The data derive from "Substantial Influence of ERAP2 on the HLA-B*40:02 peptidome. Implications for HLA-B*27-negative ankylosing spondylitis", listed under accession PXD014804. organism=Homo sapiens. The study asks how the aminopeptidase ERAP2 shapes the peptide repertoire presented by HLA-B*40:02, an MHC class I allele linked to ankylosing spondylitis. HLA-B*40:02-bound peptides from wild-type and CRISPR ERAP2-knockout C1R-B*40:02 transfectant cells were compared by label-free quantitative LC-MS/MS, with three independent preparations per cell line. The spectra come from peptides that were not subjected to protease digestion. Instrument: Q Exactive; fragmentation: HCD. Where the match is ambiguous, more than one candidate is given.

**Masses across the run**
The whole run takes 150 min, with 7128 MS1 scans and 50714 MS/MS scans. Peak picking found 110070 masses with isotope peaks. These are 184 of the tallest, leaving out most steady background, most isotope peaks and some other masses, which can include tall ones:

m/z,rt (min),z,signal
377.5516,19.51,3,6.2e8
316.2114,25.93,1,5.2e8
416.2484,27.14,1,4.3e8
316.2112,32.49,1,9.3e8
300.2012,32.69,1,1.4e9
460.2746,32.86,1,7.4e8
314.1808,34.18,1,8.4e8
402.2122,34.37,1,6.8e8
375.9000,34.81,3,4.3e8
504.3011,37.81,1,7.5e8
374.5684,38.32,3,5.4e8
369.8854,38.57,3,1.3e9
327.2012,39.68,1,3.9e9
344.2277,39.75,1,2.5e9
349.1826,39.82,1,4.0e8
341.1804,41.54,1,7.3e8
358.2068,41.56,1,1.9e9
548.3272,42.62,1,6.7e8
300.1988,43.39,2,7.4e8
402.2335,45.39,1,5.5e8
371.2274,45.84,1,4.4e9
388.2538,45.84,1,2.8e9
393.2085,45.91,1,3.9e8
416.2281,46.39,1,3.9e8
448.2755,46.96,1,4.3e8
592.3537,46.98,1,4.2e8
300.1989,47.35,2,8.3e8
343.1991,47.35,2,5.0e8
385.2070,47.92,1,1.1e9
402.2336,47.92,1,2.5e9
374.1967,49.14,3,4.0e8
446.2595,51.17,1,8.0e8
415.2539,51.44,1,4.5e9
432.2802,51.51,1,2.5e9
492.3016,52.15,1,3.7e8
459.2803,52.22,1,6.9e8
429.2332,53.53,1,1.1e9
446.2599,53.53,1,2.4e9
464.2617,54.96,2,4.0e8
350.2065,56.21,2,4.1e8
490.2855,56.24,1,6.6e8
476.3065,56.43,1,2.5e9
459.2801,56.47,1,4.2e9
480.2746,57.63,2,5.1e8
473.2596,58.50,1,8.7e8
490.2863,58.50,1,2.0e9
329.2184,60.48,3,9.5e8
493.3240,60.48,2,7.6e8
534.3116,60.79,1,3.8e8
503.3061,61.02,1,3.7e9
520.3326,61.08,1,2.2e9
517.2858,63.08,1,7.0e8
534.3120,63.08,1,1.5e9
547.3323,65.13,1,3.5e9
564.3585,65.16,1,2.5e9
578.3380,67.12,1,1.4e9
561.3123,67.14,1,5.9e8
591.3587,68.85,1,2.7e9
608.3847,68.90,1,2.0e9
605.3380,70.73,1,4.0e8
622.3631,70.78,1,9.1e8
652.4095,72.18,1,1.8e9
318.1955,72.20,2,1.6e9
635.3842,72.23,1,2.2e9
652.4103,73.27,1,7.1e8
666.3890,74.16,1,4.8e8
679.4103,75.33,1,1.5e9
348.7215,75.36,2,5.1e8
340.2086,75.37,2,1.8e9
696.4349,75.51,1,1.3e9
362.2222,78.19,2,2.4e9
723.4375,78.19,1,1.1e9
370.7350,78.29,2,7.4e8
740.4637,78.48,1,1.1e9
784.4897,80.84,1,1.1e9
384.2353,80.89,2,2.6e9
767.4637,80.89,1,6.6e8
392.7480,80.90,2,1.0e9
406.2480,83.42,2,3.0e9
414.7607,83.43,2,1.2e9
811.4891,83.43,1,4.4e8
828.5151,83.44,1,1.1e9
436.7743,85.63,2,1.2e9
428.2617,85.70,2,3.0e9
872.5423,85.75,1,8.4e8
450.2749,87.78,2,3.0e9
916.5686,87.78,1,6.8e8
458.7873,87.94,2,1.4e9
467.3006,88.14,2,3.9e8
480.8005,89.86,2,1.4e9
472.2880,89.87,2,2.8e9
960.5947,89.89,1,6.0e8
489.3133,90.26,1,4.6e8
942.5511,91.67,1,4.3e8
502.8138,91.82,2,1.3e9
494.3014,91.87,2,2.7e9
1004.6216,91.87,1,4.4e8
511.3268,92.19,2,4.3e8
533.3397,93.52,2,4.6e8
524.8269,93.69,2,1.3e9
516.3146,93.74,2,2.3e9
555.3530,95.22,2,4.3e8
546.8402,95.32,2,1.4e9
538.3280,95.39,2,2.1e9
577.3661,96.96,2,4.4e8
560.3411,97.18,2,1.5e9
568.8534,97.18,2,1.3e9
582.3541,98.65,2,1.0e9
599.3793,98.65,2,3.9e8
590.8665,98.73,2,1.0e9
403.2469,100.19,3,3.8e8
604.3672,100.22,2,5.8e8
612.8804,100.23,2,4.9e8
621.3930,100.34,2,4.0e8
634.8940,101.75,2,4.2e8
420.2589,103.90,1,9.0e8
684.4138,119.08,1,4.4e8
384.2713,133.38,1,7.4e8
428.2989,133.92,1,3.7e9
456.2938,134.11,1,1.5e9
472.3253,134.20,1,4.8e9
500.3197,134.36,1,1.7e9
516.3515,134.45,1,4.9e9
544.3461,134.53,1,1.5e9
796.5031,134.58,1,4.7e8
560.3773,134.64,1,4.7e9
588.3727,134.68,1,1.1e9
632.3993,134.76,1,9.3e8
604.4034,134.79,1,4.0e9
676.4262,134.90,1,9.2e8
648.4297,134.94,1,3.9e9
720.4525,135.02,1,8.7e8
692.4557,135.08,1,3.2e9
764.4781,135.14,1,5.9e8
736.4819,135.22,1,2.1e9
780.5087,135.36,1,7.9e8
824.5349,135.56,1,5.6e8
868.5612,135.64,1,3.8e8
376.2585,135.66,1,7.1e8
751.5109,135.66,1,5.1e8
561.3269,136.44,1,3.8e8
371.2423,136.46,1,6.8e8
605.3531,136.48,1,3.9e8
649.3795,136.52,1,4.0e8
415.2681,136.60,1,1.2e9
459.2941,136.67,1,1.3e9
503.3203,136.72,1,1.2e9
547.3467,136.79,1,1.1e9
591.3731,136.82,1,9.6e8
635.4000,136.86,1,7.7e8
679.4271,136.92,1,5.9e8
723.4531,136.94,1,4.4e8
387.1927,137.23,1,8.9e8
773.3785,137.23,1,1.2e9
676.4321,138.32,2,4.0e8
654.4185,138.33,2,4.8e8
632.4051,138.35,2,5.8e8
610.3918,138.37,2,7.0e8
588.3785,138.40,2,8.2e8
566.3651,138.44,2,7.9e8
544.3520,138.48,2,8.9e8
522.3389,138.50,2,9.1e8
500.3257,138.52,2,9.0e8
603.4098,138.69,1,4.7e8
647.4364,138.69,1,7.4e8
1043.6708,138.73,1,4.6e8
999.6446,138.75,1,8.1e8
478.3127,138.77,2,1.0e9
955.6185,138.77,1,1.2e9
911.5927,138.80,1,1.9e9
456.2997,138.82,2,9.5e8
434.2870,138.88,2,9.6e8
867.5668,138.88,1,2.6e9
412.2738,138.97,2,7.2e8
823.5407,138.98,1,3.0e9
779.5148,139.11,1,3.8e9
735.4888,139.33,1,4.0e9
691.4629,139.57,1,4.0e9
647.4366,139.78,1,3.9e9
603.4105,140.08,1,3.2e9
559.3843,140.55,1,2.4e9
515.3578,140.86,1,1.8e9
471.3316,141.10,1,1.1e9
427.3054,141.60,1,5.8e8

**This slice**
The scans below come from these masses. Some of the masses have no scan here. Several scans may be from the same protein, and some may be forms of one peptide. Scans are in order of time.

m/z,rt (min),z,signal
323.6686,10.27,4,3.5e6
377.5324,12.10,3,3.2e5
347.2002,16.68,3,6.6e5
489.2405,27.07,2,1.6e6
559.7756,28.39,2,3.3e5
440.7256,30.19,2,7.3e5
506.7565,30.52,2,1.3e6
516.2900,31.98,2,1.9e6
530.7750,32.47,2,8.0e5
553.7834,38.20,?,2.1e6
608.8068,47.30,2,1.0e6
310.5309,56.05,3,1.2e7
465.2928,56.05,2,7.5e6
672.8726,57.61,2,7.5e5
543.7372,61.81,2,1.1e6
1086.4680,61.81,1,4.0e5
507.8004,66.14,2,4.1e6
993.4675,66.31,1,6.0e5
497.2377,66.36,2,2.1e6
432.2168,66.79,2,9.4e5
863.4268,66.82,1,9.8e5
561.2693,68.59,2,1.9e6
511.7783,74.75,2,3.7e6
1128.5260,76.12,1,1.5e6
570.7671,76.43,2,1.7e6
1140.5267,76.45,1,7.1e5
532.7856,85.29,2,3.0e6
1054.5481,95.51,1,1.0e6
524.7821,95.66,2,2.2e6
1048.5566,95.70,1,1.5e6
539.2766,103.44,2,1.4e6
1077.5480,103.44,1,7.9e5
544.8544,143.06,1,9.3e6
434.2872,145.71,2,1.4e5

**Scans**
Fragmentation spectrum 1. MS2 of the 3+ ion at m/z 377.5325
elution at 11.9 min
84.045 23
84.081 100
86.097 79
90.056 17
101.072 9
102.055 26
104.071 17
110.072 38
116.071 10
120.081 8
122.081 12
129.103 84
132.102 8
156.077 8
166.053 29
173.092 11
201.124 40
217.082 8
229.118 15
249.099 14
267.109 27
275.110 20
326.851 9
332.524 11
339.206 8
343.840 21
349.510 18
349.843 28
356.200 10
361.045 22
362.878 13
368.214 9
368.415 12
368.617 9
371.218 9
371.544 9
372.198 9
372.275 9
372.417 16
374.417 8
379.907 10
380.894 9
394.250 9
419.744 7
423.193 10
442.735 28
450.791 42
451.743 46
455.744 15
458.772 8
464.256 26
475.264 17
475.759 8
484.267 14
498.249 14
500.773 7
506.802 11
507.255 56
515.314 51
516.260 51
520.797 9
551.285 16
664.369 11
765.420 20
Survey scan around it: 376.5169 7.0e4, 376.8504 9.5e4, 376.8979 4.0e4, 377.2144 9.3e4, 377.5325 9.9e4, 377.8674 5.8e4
First choice: VEHTIKKEM(+15.99) (99%)
Peak labels: {"K-NH3 immonium": 84.081, "L/I immonium": 86.097, "y8-H2O^2": 507.255, "y8^2": 516.260, "y7^2": 451.743, "a2": 201.124, "H immonium": 110.072, "y1": 166.053, "y7-H2O^2": 442.735, "E immonium": 102.055, "E-H2O immonium": 84.045, "y6": 765.420, "y4": 551.285, "b2": 229.118, "y8-CH4SO^2": 484.267, "y5": 664.369, "y3": 423.193, "p-CH4SO^3": 356.200, "y7-CH4SO^2": 419.744}

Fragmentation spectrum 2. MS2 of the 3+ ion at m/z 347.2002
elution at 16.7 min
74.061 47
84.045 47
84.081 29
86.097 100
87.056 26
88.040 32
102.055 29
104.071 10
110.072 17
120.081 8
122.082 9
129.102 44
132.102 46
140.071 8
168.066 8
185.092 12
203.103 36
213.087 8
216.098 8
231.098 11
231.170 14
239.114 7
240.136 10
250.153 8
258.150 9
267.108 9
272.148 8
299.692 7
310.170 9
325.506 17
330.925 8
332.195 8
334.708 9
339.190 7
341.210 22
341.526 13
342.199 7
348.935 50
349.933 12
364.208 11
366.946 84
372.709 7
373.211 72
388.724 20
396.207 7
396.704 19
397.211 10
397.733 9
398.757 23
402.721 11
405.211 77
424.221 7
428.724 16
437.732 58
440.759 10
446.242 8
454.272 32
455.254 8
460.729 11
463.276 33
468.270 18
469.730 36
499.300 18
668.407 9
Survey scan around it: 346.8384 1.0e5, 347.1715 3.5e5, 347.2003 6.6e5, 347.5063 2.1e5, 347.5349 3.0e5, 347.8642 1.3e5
First choice: NEKAKTHVL (98%)
Peak labels: {"L/I immonium": 86.097, "b7^2": 405.211, "T immonium": 74.061, "E-H2O immonium": 84.045, "y1": 132.102, "y8^2": 463.276, "y8-H2O^2": 454.272, "E immonium": 102.055, "K-NH3 immonium": 84.081, "a1": 87.056, "y7^2": 398.757, "b7-NH3^2": 396.704, "H immonium": 110.072, "y2": 231.170, "p-NH3^3": 341.526, "y6": 668.407, "y6^2": 334.708, "b8-NH3^2": 446.242, "a2": 216.098, "b7-H2O^2": 396.207}

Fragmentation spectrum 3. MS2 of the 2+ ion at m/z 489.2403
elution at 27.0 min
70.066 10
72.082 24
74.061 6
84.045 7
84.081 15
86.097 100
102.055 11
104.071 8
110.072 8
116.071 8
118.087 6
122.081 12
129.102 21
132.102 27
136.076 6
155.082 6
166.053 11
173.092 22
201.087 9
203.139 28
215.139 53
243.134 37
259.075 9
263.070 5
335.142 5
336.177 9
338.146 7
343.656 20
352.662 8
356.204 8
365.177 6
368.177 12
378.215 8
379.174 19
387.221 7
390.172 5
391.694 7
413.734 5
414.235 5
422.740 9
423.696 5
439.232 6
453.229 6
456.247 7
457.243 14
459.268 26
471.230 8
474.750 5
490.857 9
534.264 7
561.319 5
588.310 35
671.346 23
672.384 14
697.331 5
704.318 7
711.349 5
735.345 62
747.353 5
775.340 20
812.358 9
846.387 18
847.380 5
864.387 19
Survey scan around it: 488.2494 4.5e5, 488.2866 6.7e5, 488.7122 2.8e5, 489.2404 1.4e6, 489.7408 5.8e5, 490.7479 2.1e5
First choice: LEM(+15.99)EGRQV (99%)
Peak labels: {"L/I immonium": 86.097, "y6": 735.345, "a2": 215.139, "b2": 243.134, "y5": 588.310, "y4": 459.268, "V immonium": 72.082, "y6-CH4SO": 671.346, "y7": 864.387, "y7-H2O": 846.387, "p-CH4SO^2": 457.243, "y6^2": 368.177, "E immonium": 102.055, "y6-CH4SO^2": 336.177, "internal-EGRQ": 471.230, "E-H2O immonium": 84.045, "y1": 118.087, "b3": 390.172, "y7-H2O^2": 423.696}

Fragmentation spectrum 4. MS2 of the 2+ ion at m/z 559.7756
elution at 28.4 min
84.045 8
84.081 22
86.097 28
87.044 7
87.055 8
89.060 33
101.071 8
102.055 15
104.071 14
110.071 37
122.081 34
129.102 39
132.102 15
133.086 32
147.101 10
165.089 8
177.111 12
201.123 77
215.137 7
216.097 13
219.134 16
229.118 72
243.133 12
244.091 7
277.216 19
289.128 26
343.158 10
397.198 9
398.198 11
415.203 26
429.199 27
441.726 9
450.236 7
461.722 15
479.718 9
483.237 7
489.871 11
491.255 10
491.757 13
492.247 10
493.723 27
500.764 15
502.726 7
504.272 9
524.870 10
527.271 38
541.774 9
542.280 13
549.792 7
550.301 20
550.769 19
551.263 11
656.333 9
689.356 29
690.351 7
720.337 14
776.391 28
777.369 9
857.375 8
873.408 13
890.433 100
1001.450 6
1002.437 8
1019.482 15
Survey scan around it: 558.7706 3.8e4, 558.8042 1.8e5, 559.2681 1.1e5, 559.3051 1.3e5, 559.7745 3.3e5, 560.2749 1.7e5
First choice: VENSGQRESL (99%)
Peak labels: {"y8": 890.433, "a2": 201.123, "b2": 229.118, "y6": 689.356, "y7": 776.391, "L/I immonium": 86.097, "p-H2O^2": 550.769, "y2": 219.134, "E immonium": 102.055, "y9": 1019.482, "y1": 132.102, "y8-NH3": 873.408, "p-NH3^2": 551.263, "b3": 343.158, "y4": 504.272, "Q immonium": 101.071, "E-H2O immonium": 84.045, "N immonium": 87.055, "y9-NH3": 1002.437, "y9-H2O": 1001.450}

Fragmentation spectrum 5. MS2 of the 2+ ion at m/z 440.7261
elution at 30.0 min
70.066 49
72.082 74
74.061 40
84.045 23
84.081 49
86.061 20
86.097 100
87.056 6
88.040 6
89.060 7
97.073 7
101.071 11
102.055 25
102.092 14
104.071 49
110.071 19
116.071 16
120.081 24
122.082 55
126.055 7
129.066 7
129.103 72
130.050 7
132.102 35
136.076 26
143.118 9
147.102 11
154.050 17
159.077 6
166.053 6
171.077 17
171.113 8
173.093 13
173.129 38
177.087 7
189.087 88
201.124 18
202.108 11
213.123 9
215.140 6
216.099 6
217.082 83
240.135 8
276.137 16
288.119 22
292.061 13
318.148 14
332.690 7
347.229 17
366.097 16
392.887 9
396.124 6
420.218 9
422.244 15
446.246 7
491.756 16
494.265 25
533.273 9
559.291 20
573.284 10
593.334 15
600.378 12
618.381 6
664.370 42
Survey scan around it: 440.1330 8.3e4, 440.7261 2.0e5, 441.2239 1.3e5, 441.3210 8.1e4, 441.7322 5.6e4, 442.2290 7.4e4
First choice: SEAVM(+15.99)KSL (99%)
Peak labels: {"L/I immonium": 86.097, "a2": 189.087, "b2": 217.082, "V immonium": 72.082, "K-NH3 immonium": 84.081, "y6": 664.370, "y1": 132.102, "y4": 494.265, "E immonium": 102.055, "E-H2O immonium": 84.045, "b3": 288.119, "y2-H2O": 201.124, "y3": 347.229, "y5": 593.334, "internal-AVM(+15.99)": 318.148, "y6^2": 332.690, "internal-AVM(+15.99)K": 446.246}

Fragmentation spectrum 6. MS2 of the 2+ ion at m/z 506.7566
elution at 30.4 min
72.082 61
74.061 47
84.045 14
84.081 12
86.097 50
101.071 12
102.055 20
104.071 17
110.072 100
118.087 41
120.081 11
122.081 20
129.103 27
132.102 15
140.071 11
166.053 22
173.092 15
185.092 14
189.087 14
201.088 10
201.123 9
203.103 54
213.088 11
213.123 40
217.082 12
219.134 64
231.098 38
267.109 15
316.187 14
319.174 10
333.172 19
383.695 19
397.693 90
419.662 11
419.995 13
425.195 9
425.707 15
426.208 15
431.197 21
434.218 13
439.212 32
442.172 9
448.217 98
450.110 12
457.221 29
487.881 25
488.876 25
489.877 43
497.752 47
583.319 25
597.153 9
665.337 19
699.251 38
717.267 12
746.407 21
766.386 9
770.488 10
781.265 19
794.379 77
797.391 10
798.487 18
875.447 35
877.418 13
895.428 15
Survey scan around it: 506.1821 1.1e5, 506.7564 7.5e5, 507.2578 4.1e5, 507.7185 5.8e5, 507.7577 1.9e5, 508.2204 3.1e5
First choice: HERELETV (99%)
Peak labels: {"H immonium": 110.072, "b7^2": 448.217, "b6^2": 397.693, "b6": 794.379, "y2": 219.134, "V immonium": 72.082, "internal-ET-CO": 203.103, "L/I immonium": 86.097, "T immonium": 74.061, "p-H2O^2": 497.752, "y1": 118.087, "internal-ET": 231.098, "y7": 875.447, "b7-H2O^2": 439.212, "y6": 746.407, "E immonium": 102.055, "b5": 665.337, "b5^2": 333.172, "b7": 895.428, "b2": 267.109, "E-H2O immonium": 84.045, "b7-H2O": 877.418, "internal-ET-H2O": 213.088, "a6": 766.386, "y2-H2O": 201.123}

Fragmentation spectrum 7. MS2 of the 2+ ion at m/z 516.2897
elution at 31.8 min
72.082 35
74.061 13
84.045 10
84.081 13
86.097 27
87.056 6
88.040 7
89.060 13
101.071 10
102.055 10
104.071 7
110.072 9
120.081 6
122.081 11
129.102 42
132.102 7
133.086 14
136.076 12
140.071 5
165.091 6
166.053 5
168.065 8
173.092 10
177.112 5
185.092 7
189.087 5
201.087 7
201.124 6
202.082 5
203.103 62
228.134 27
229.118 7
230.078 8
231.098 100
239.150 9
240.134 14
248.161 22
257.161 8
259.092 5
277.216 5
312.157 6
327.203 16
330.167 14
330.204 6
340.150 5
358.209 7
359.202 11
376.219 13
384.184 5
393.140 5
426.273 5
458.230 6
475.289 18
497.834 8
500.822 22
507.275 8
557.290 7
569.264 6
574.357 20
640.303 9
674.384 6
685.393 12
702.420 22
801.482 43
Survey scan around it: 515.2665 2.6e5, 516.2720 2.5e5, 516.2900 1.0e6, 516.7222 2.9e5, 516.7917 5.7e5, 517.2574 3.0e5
First choice: TEVQVVQKT (99%)
Peak labels: {"b2": 231.098, "a2": 203.103, "y7": 801.482, "V immonium": 72.082, "internal-VQ": 228.134, "y2": 248.161, "y6": 702.420, "y5": 574.357, "y4": 475.289, "internal-VQV": 327.203, "b3": 330.167, "K-NH3 immonium": 84.081, "a1": 74.061, "y3": 376.219, "y6-NH3": 685.393, "y1-H2O": 102.055, "Q immonium": 101.071, "E-H2O immonium": 84.045, "internal-QK": 257.161, "internal-EV": 229.118, "b5": 557.290, "y3-H2O": 358.209, "b4": 458.230, "b3-H2O": 312.157, "internal-EV-CO": 201.124, "internal-VQVV": 426.273}

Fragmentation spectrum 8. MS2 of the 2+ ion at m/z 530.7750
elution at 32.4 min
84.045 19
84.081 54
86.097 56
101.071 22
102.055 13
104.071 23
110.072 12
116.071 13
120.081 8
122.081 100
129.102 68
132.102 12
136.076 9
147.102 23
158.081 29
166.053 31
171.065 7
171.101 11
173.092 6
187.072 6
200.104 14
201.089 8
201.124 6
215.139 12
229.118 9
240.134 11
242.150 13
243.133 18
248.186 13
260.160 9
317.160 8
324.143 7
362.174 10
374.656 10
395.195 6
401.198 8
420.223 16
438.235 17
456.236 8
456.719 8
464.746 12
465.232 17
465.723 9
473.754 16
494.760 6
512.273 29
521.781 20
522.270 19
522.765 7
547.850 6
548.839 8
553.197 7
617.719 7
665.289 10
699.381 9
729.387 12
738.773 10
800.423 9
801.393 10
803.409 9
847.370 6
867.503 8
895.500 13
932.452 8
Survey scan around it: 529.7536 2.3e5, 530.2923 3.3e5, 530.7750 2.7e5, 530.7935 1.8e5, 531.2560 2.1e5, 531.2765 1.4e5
First choice: KEAYTHAQI (95%)
Peak labels: {"L/I immonium": 86.097, "K-NH3 immonium": 84.081, "Q immonium": 101.071, "p-NH3^2": 522.270, "E-H2O immonium": 84.045, "y2-NH3": 243.133, "b8^2": 465.232, "E immonium": 102.055, "y2-H2O": 242.150, "H immonium": 110.072, "y1": 132.102, "b2-H2O": 240.134, "b7": 801.393, "y7": 803.409, "y2": 260.160, "Y immonium": 136.076, "b8-NH3^2": 456.719, "y8": 932.452, "b7^2": 401.198}

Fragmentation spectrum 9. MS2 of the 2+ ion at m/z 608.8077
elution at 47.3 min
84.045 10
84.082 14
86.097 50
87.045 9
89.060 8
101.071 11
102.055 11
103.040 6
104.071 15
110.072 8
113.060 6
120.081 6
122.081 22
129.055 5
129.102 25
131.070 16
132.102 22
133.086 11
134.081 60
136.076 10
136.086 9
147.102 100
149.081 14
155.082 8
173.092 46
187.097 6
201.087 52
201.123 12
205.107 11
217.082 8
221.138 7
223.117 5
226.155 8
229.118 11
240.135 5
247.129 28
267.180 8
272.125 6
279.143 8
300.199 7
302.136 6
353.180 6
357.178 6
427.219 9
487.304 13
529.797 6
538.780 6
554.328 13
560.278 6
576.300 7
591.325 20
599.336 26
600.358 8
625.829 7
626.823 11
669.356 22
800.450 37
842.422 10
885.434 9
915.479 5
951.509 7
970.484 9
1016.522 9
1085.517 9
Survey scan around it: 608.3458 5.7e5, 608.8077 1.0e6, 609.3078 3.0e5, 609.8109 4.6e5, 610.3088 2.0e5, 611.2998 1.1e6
First choice: AETDPKTVQDL (99%)
Peak labels: {"b2": 201.087, "L/I immonium": 86.097, "a2": 173.092, "y7": 800.450, "y2": 247.129, "y1": 132.102, "internal-PKTVQD": 669.356, "K-NH3 immonium": 84.082, "internal-PKTVQ": 554.328, "E immonium": 102.055, "y2-H2O": 229.118, "Q immonium": 101.071, "b8": 842.422, "E-H2O immonium": 84.045, "b9": 970.484, "y9": 1016.522, "b10": 1085.517, "b3": 302.136, "y3-H2O": 357.178, "y8": 915.479}

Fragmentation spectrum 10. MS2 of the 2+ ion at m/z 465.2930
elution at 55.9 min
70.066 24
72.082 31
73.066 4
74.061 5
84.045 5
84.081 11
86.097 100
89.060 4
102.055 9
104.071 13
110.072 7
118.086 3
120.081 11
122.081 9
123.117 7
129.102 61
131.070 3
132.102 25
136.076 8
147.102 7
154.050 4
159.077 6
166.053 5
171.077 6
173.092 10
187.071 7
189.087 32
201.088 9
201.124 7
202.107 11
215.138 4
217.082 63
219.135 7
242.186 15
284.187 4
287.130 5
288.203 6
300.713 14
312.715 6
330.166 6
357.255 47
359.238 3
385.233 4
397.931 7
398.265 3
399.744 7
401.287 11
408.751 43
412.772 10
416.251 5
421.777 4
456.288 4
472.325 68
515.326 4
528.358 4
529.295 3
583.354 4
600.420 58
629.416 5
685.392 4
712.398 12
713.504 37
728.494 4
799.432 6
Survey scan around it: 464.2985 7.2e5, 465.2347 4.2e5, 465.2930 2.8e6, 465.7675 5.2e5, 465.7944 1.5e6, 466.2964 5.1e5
First choice: SELKAIRL (99%)
Peak labels: {"L/I immonium": 86.097, "y4": 472.325, "b2": 217.082, "y5": 600.420, "y6^2": 357.255, "y6": 713.504, "a2": 189.087, "y1": 132.102, "internal-LK": 242.186, "y5^2": 300.713, "K-NH3 immonium": 84.081, "y3": 401.287, "y7-H2O^2": 412.772, "E immonium": 102.055, "b7^2": 399.744, "b3": 330.166, "y2": 288.203, "E-H2O immonium": 84.045, "p-H2O^2": 456.288, "y7^2": 421.777, "b5": 529.295}

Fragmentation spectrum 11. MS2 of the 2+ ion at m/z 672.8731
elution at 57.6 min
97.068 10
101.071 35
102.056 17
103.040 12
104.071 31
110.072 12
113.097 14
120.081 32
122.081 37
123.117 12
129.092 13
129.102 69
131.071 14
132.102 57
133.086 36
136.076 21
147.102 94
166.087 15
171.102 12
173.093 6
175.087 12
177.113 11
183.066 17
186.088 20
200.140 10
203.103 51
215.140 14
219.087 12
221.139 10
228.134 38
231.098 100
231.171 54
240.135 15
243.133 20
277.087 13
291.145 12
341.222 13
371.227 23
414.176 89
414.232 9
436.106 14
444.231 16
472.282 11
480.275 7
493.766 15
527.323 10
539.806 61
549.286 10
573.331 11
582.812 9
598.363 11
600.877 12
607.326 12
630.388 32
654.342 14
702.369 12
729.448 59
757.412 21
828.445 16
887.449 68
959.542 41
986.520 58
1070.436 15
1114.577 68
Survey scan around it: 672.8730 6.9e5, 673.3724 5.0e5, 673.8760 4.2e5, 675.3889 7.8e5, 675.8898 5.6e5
First choice: KEITTEGQVQVL (99%)
Peak labels: {"b10": 1114.577, "b8": 887.449, "b9": 986.520, "y1": 132.102, "y2": 231.171, "Q immonium": 101.071, "b3": 371.227, "E immonium": 102.056, "b8^2": 444.231, "b2-H2O": 240.135, "b9^2": 493.766, "y3-H2O": 341.222, "b6": 702.369, "b11^2": 607.326, "b5": 573.331, "b4": 472.282, "b10-NH3^2": 549.286}

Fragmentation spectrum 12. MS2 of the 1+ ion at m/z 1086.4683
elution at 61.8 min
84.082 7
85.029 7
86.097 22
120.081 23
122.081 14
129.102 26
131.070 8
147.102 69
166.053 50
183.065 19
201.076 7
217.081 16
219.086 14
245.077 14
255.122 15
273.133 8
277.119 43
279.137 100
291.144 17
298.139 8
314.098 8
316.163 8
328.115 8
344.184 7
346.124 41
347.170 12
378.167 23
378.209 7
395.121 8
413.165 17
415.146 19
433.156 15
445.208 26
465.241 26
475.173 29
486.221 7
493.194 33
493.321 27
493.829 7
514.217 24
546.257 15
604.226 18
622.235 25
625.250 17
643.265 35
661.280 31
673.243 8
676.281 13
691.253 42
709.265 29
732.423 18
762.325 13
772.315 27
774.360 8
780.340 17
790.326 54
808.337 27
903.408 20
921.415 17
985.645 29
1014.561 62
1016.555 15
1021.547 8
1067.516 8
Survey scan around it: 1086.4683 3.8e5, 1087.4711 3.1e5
First choice: FETDESVLM(+15.99) (99%)
Peak labels: {"y2": 279.137, "b7-H2O": 790.326, "y1": 166.053, "b2": 277.119, "b6-H2O": 691.253, "internal-ETD": 346.124, "b4": 493.194, "b6": 709.265, "b7": 808.337, "y4": 465.241, "b5": 622.235, "b3": 378.167, "F immonium": 120.081, "L/I immonium": 86.097, "b8-H2O": 903.408, "b5-H2O": 604.226, "b8": 921.415, "a7": 780.340, "internal-TD": 217.081, "internal-TDES": 433.156, "internal-DE": 245.077, "internal-ETD-H2O": 328.115, "y3": 378.209}

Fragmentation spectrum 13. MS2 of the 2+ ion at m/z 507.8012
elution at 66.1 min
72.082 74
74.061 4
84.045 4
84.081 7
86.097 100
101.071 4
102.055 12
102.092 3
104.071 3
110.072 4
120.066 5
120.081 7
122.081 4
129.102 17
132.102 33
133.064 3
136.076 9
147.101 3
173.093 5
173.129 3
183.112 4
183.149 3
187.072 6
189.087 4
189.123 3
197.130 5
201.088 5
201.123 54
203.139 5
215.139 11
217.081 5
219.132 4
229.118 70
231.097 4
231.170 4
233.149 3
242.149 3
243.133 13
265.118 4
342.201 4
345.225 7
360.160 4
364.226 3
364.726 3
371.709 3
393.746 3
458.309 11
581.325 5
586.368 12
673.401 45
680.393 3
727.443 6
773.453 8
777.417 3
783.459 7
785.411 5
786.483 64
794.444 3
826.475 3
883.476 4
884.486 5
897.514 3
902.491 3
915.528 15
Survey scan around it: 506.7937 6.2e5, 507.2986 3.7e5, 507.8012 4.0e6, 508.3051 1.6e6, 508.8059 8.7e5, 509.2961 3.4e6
First choice: VELSQLRVA (99%)
Peak labels: {"L/I immonium": 86.097, "V immonium": 72.082, "b2": 229.118, "y7": 786.483, "a2": 201.123, "y6": 673.401, "y8": 915.528, "internal-EL": 243.133, "E immonium": 102.055, "y5": 586.368, "internal-EL-CO": 215.139, "y4": 458.309, "y3": 345.225, "b3": 342.201, "Q immonium": 101.071, "E-H2O immonium": 84.045, "y8-H2O": 897.514, "internal-QL": 242.149, "b7": 826.475, "y2": 189.123, "y7^2": 393.746}

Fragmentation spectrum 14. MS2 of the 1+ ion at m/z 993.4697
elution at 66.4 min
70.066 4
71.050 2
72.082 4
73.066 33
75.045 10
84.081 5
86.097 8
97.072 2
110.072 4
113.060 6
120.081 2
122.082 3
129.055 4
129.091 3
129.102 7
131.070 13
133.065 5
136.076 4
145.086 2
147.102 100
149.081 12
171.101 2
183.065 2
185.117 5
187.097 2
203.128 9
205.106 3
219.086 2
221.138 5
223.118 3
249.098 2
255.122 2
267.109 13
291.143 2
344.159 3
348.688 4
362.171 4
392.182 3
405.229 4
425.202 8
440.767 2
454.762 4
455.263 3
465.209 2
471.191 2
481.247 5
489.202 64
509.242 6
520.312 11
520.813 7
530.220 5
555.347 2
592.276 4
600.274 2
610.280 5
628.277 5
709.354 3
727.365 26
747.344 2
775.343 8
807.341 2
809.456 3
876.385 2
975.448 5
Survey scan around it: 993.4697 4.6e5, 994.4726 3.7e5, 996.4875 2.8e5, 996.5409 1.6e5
First choice: HEPTYFTV (99%)
Peak labels: {"y6": 727.365, "b2": 267.109, "b6": 775.343, "b5": 628.277, "p-H2O": 975.448, "P immonium": 70.066, "H immonium": 110.072, "V immonium": 72.082, "Y immonium": 136.076, "y6-H2O": 709.354, "F immonium": 120.081, "a6": 747.344, "a5": 600.274, "b4": 465.209, "b7": 876.385}

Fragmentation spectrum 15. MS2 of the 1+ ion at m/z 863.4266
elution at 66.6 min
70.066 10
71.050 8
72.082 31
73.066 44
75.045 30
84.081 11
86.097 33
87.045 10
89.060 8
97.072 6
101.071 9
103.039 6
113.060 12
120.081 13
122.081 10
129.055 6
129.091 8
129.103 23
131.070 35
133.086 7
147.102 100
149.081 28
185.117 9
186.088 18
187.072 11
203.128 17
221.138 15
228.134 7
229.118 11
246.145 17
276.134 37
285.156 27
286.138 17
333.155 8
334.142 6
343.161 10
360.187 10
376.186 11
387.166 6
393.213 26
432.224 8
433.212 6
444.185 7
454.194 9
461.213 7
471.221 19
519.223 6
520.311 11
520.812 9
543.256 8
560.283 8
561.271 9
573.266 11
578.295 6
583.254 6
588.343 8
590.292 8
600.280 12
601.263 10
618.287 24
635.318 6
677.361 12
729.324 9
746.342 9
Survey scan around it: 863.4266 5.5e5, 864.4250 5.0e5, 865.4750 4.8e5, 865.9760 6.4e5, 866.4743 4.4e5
First choice: GEVGQFQV (99%)
Peak labels: {"V immonium": 72.082, "internal-VGQ": 285.156, "y3": 393.213, "b6": 618.287, "b5": 471.221, "b3": 286.138, "y2": 246.145, "F immonium": 120.081, "b6-H2O": 600.280, "y6": 677.361, "b2": 187.072, "b6-NH3": 601.263, "b4": 343.161, "b5-NH3": 454.194, "b7": 746.342, "b7-NH3": 729.324, "Q immonium": 101.071, "y5-NH3": 561.271, "internal-GQF": 333.155, "internal-VGQF": 432.224, "a6": 590.292, "y2-H2O": 228.134, "internal-GQFQ": 461.213, "y5": 578.295}

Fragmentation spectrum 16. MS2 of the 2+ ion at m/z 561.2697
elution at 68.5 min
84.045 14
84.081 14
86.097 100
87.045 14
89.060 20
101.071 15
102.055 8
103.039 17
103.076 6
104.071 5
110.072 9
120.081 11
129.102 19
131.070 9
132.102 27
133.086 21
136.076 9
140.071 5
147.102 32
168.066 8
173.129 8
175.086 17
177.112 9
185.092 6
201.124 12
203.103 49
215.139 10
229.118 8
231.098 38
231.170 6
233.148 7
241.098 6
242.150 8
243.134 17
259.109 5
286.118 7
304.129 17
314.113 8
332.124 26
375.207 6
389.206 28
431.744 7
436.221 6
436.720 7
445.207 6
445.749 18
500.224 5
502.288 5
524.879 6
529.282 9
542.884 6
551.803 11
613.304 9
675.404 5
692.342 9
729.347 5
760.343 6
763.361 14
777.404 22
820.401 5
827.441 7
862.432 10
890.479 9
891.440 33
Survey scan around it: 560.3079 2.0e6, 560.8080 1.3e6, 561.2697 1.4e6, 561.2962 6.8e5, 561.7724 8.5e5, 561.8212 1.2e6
First choice: TEAQYHLM(+15.99)L (99%)
Peak labels: {"L/I immonium": 86.097, "a2": 203.103, "b2": 231.098, "y7": 891.440, "y1": 132.102, "Q immonium": 101.071, "E-H2O immonium": 84.045, "y2-CH4SO": 215.139, "y5": 692.342, "Y immonium": 136.076, "H immonium": 110.072, "y4": 529.282, "E immonium": 102.055, "y7-CH4SO": 827.441, "internal-AQYH": 500.224, "y6": 820.401}

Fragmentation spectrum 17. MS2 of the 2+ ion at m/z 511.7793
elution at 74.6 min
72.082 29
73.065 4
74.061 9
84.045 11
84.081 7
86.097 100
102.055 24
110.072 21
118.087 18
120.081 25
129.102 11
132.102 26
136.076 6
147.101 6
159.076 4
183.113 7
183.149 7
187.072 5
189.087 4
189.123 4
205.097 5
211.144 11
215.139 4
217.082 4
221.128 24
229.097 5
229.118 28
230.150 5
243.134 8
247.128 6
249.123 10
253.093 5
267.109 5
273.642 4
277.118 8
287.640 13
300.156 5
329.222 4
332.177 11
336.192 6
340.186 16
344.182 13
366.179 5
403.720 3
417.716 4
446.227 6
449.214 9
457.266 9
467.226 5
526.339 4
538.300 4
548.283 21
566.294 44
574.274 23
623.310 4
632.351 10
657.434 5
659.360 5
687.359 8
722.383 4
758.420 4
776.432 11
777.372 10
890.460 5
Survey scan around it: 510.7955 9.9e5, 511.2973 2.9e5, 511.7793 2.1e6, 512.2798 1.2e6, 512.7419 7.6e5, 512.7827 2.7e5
First choice: HDITVPLEV (99%)
Peak labels: {"L/I immonium": 86.097, "b5": 566.294, "V immonium": 72.082, "y2-H2O": 229.118, "E immonium": 102.055, "b5-H2O": 548.283, "H immonium": 110.072, "y1": 118.087, "internal-PLE": 340.186, "E-H2O immonium": 84.045, "internal-PL": 211.144, "b6^2": 332.177, "b7": 776.432, "T immonium": 74.061, "y4": 457.266, "b4-H2O": 449.214, "internal-LE": 243.134, "internal-PL-CO": 183.149, "y2": 247.128, "b4": 467.226, "b2": 253.093, "b3": 366.179, "b7-H2O": 758.420, "a5": 538.300, "internal-IT": 215.139}

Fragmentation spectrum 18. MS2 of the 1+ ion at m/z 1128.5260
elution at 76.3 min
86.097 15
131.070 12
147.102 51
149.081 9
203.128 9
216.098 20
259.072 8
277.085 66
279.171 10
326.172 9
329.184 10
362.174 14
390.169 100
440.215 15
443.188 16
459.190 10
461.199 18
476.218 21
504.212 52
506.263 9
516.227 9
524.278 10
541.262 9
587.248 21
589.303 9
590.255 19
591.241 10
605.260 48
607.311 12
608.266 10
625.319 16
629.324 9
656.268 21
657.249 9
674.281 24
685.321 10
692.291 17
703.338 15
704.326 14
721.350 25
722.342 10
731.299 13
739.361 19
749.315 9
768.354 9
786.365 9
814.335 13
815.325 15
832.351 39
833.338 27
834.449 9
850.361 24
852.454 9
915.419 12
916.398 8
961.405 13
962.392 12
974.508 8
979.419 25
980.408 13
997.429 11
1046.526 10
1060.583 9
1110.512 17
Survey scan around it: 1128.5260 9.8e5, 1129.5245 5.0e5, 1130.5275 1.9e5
First choice: M(+15.99)EINTSGTFL (99%)
Peak labels: {"b3": 390.169, "b2": 277.085, "b4": 504.212, "b5": 605.260, "b8-H2O": 832.351, "b8-NH3": 833.338, "y7-H2O": 721.350, "b9-H2O": 979.419, "b8": 850.361, "b6-H2O": 674.281, "b5-H2O": 587.248, "a4": 476.218, "internal-NT": 216.098, "y7": 739.361, "b6": 692.291, "p-H2O": 1110.512, "y6": 625.319, "L/I immonium": 86.097, "b4-CH4SO": 440.215, "a3": 362.174, "b7-H2O": 731.299, "b9-NH3": 980.408, "y6-H2O": 607.311, "b9": 997.429, "y7-NH3": 722.342, "internal-INT": 329.184, "y2": 279.171, "b7": 749.315, "b8-CH4SO": 786.365, "y5-H2O": 506.263, "y8": 852.454, "b5-CH4SO": 541.262, "b3-CH4SO": 326.172}

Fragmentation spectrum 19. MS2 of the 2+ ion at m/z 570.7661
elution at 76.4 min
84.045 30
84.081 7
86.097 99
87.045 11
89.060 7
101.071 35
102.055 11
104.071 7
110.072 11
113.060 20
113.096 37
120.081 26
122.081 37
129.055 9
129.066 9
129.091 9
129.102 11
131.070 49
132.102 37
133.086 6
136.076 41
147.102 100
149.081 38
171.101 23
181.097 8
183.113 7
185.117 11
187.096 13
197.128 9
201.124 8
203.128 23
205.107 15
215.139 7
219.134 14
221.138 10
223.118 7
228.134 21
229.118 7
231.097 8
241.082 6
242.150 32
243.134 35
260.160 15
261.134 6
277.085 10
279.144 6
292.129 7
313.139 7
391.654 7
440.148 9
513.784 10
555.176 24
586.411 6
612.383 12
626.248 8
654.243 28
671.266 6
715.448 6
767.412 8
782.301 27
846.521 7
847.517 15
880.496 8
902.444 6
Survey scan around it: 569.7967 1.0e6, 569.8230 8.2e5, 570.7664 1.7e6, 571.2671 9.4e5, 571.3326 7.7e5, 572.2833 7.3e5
First choice: M(+15.99)EYDVQVQL (98%)
Peak labels: {"L/I immonium": 86.097, "Y immonium": 136.076, "y1": 132.102, "y2-NH3": 243.134, "Q immonium": 101.071, "y2-H2O": 242.150, "E-H2O immonium": 84.045, "b5": 654.243, "b6": 782.301, "b4": 555.176, "y2": 260.160, "E immonium": 102.055, "b2": 277.085, "b3": 440.148, "a5": 626.248}

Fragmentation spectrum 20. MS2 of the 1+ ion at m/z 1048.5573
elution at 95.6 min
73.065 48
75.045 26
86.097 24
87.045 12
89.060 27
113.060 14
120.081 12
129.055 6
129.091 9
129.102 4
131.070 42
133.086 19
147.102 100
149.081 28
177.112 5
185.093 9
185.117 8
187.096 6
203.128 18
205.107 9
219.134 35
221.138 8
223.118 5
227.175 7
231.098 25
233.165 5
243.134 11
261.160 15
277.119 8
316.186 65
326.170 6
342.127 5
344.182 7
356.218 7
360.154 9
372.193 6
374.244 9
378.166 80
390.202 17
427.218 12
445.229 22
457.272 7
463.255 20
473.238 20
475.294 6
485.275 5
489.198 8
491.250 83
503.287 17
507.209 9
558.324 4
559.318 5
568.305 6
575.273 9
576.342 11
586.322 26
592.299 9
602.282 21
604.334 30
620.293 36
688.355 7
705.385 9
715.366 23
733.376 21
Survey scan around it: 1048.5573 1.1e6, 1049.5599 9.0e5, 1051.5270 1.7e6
First choice: TEFLIEPSL (99%)
Peak labels: {"b4": 491.250, "b3": 378.166, "y3": 316.186, "y2": 219.134, "b5": 604.334, "b5-H2O": 586.322, "b2": 231.098, "L/I immonium": 86.097, "b6-H2O": 715.366, "y4": 445.229, "b6": 733.376, "a4": 463.255, "b4-H2O": 473.238, "internal-EFLI": 503.287, "internal-EFL": 390.202, "internal-FL": 261.160, "F immonium": 120.081, "y4-H2O": 427.218, "internal-IE": 243.134, "a5": 576.342, "internal-PS": 185.093, "internal-FLI": 374.244, "a6": 705.385, "internal-EF": 277.119, "internal-LIE": 356.218, "internal-LI": 227.175, "internal-EFL-H2O": 372.193, "internal-FL-CO": 233.165}

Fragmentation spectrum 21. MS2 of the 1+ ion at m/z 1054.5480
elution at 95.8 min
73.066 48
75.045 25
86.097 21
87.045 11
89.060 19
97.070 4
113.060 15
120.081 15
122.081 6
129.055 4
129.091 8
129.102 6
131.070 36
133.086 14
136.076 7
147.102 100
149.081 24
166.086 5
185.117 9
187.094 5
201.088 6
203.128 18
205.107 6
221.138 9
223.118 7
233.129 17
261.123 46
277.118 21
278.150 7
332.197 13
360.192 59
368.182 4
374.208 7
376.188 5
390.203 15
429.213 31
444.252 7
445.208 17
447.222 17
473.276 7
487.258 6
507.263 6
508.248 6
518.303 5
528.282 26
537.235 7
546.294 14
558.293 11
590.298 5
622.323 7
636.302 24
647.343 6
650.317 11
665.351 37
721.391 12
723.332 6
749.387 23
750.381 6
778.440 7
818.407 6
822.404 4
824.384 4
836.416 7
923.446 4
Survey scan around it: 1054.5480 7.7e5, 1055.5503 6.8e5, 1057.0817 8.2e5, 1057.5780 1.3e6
First choice: FELPYVSVT (99%)
Peak labels: {"y6": 665.351, "b6": 749.387, "b2": 277.118, "L/I immonium": 86.097, "b3": 390.203, "F immonium": 120.081, "a6": 721.391, "b5": 650.317, "y7": 778.440, "Y immonium": 136.076, "a5": 622.323, "b7": 836.416, "y6-H2O": 647.343, "b7-H2O": 818.407, "b4": 487.258}

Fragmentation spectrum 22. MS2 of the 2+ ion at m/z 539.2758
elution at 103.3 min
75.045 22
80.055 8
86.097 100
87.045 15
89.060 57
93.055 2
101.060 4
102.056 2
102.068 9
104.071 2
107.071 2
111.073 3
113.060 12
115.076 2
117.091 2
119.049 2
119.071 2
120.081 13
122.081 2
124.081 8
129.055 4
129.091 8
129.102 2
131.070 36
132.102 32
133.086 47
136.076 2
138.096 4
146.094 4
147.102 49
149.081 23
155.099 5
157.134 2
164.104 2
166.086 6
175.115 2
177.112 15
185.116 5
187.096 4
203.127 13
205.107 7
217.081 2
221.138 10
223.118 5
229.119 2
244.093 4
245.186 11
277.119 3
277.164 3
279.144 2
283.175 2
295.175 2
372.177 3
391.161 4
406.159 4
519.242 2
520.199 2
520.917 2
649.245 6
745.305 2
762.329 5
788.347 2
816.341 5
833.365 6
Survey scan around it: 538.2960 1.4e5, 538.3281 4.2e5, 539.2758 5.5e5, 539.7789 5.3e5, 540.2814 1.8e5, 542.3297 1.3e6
First choice: NEFEELAIL (98%)
Peak labels: {"L/I immonium": 86.097, "y1": 132.102, "F immonium": 120.081, "y2": 245.186, "b5": 649.245, "b7": 833.365, "b6": 762.329, "b7-NH3": 816.341, "b2": 244.093, "b3": 391.161, "internal-EFE": 406.159, "internal-EEL": 372.177, "b4": 520.199, "b6-NH3": 745.305, "E immonium": 102.056, "internal-FEEL": 519.242}

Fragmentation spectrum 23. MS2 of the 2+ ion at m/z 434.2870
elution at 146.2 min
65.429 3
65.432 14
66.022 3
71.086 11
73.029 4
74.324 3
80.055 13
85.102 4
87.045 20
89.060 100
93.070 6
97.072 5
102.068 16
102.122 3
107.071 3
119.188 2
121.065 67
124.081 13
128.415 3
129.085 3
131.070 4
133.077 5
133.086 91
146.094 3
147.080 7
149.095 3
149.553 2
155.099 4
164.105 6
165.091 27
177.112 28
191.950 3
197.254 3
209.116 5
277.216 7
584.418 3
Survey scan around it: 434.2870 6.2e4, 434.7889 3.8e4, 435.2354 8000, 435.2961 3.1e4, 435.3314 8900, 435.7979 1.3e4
First choice: unknown

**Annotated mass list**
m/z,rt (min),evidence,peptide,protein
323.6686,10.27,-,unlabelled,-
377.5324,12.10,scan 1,VEHTIKKEM(+15.99),ANXA6
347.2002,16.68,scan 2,NEKAKTHVL,ATR
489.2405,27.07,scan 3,LEM(+15.99)EGRQV,INTS11
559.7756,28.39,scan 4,VENSGQRESL,DNTTIP2
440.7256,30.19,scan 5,SEAVM(+15.99)KSL,DNTTIP2
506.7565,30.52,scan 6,HERELETV,CEP164
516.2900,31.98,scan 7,TEVQVVQKT,IL3RA
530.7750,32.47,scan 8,KEAYTHAQI,ATR
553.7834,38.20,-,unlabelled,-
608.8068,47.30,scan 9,AETDPKTVQDL,HSBP1
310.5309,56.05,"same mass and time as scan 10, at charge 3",SELKAIRL,DNAH17
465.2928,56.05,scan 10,SELKAIRL,DNAH17
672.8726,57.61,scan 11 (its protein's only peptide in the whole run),KEITTEGQVQVL,IPO11 (rests on one peptide)
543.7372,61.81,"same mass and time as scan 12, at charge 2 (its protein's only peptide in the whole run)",FETDESVLM(+15.99),SLBP (rests on one peptide)
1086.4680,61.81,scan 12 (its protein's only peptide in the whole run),FETDESVLM(+15.99),SLBP (rests on one peptide)
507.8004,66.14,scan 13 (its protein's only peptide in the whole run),VELSQLRVA,RPL35 (rests on one peptide)
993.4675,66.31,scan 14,HEPTYFTV,FLNA
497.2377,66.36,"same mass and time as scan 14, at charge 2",HEPTYFTV,FLNA
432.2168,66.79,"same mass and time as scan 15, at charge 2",GEVGQFQV,FLNA
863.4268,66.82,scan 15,GEVGQFQV,FLNA
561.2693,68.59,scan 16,TEAQYHLM(+15.99)L,EIF2AK1
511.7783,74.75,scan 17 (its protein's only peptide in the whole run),HDITVPLEV,MED10 (rests on one peptide)
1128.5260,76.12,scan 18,M(+15.99)EINTSGTFL,GINS2
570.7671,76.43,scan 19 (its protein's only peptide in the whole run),M(+15.99)EYDVQVQL,RFWD3 (rests on one peptide)
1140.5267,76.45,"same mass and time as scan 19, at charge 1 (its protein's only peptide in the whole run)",M(+15.99)EYDVQVQL,RFWD3 (rests on one peptide)
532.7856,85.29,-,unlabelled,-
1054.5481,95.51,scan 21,FELPYVSVT,SNX17
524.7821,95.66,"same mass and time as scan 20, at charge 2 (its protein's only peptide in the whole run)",TEFLIEPSL,RLF (rests on one peptide)
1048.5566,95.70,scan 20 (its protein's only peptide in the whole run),TEFLIEPSL,RLF (rests on one peptide)
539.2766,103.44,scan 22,NEFEELAIL,EIF2AK1
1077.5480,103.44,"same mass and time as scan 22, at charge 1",NEFEELAIL,EIF2AK1
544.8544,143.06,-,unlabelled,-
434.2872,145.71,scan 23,unlabelled,-

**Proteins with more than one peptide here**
- Scans 2 and 8: 2 peptides of Serine/threonine-protein kinase ATR (ATR, Q13535). These scans cover residues 851-859 and 2585-2593 of its 2644 residues.
- Scans 4 and 5: 2 peptides of Deoxynucleotidyltransferase terminal-interacting protein 2 (DNTTIP2, Q5QJE6). These scans cover residues 356-363 and 466-475 of its 756 residues.
- Scans 14 and 15: 2 peptides of Filamin-A (FLNA, P21333). These scans cover residues 787-794 and 1176-1183 of its 2647 residues.
- Scans 16 and 22: 2 peptides of Eukaryotic translation initiation factor 2-alpha kinase 1 (EIF2AK1, Q9BQI3). These scans cover residues 165-173 and 372-380 of its 630 residues.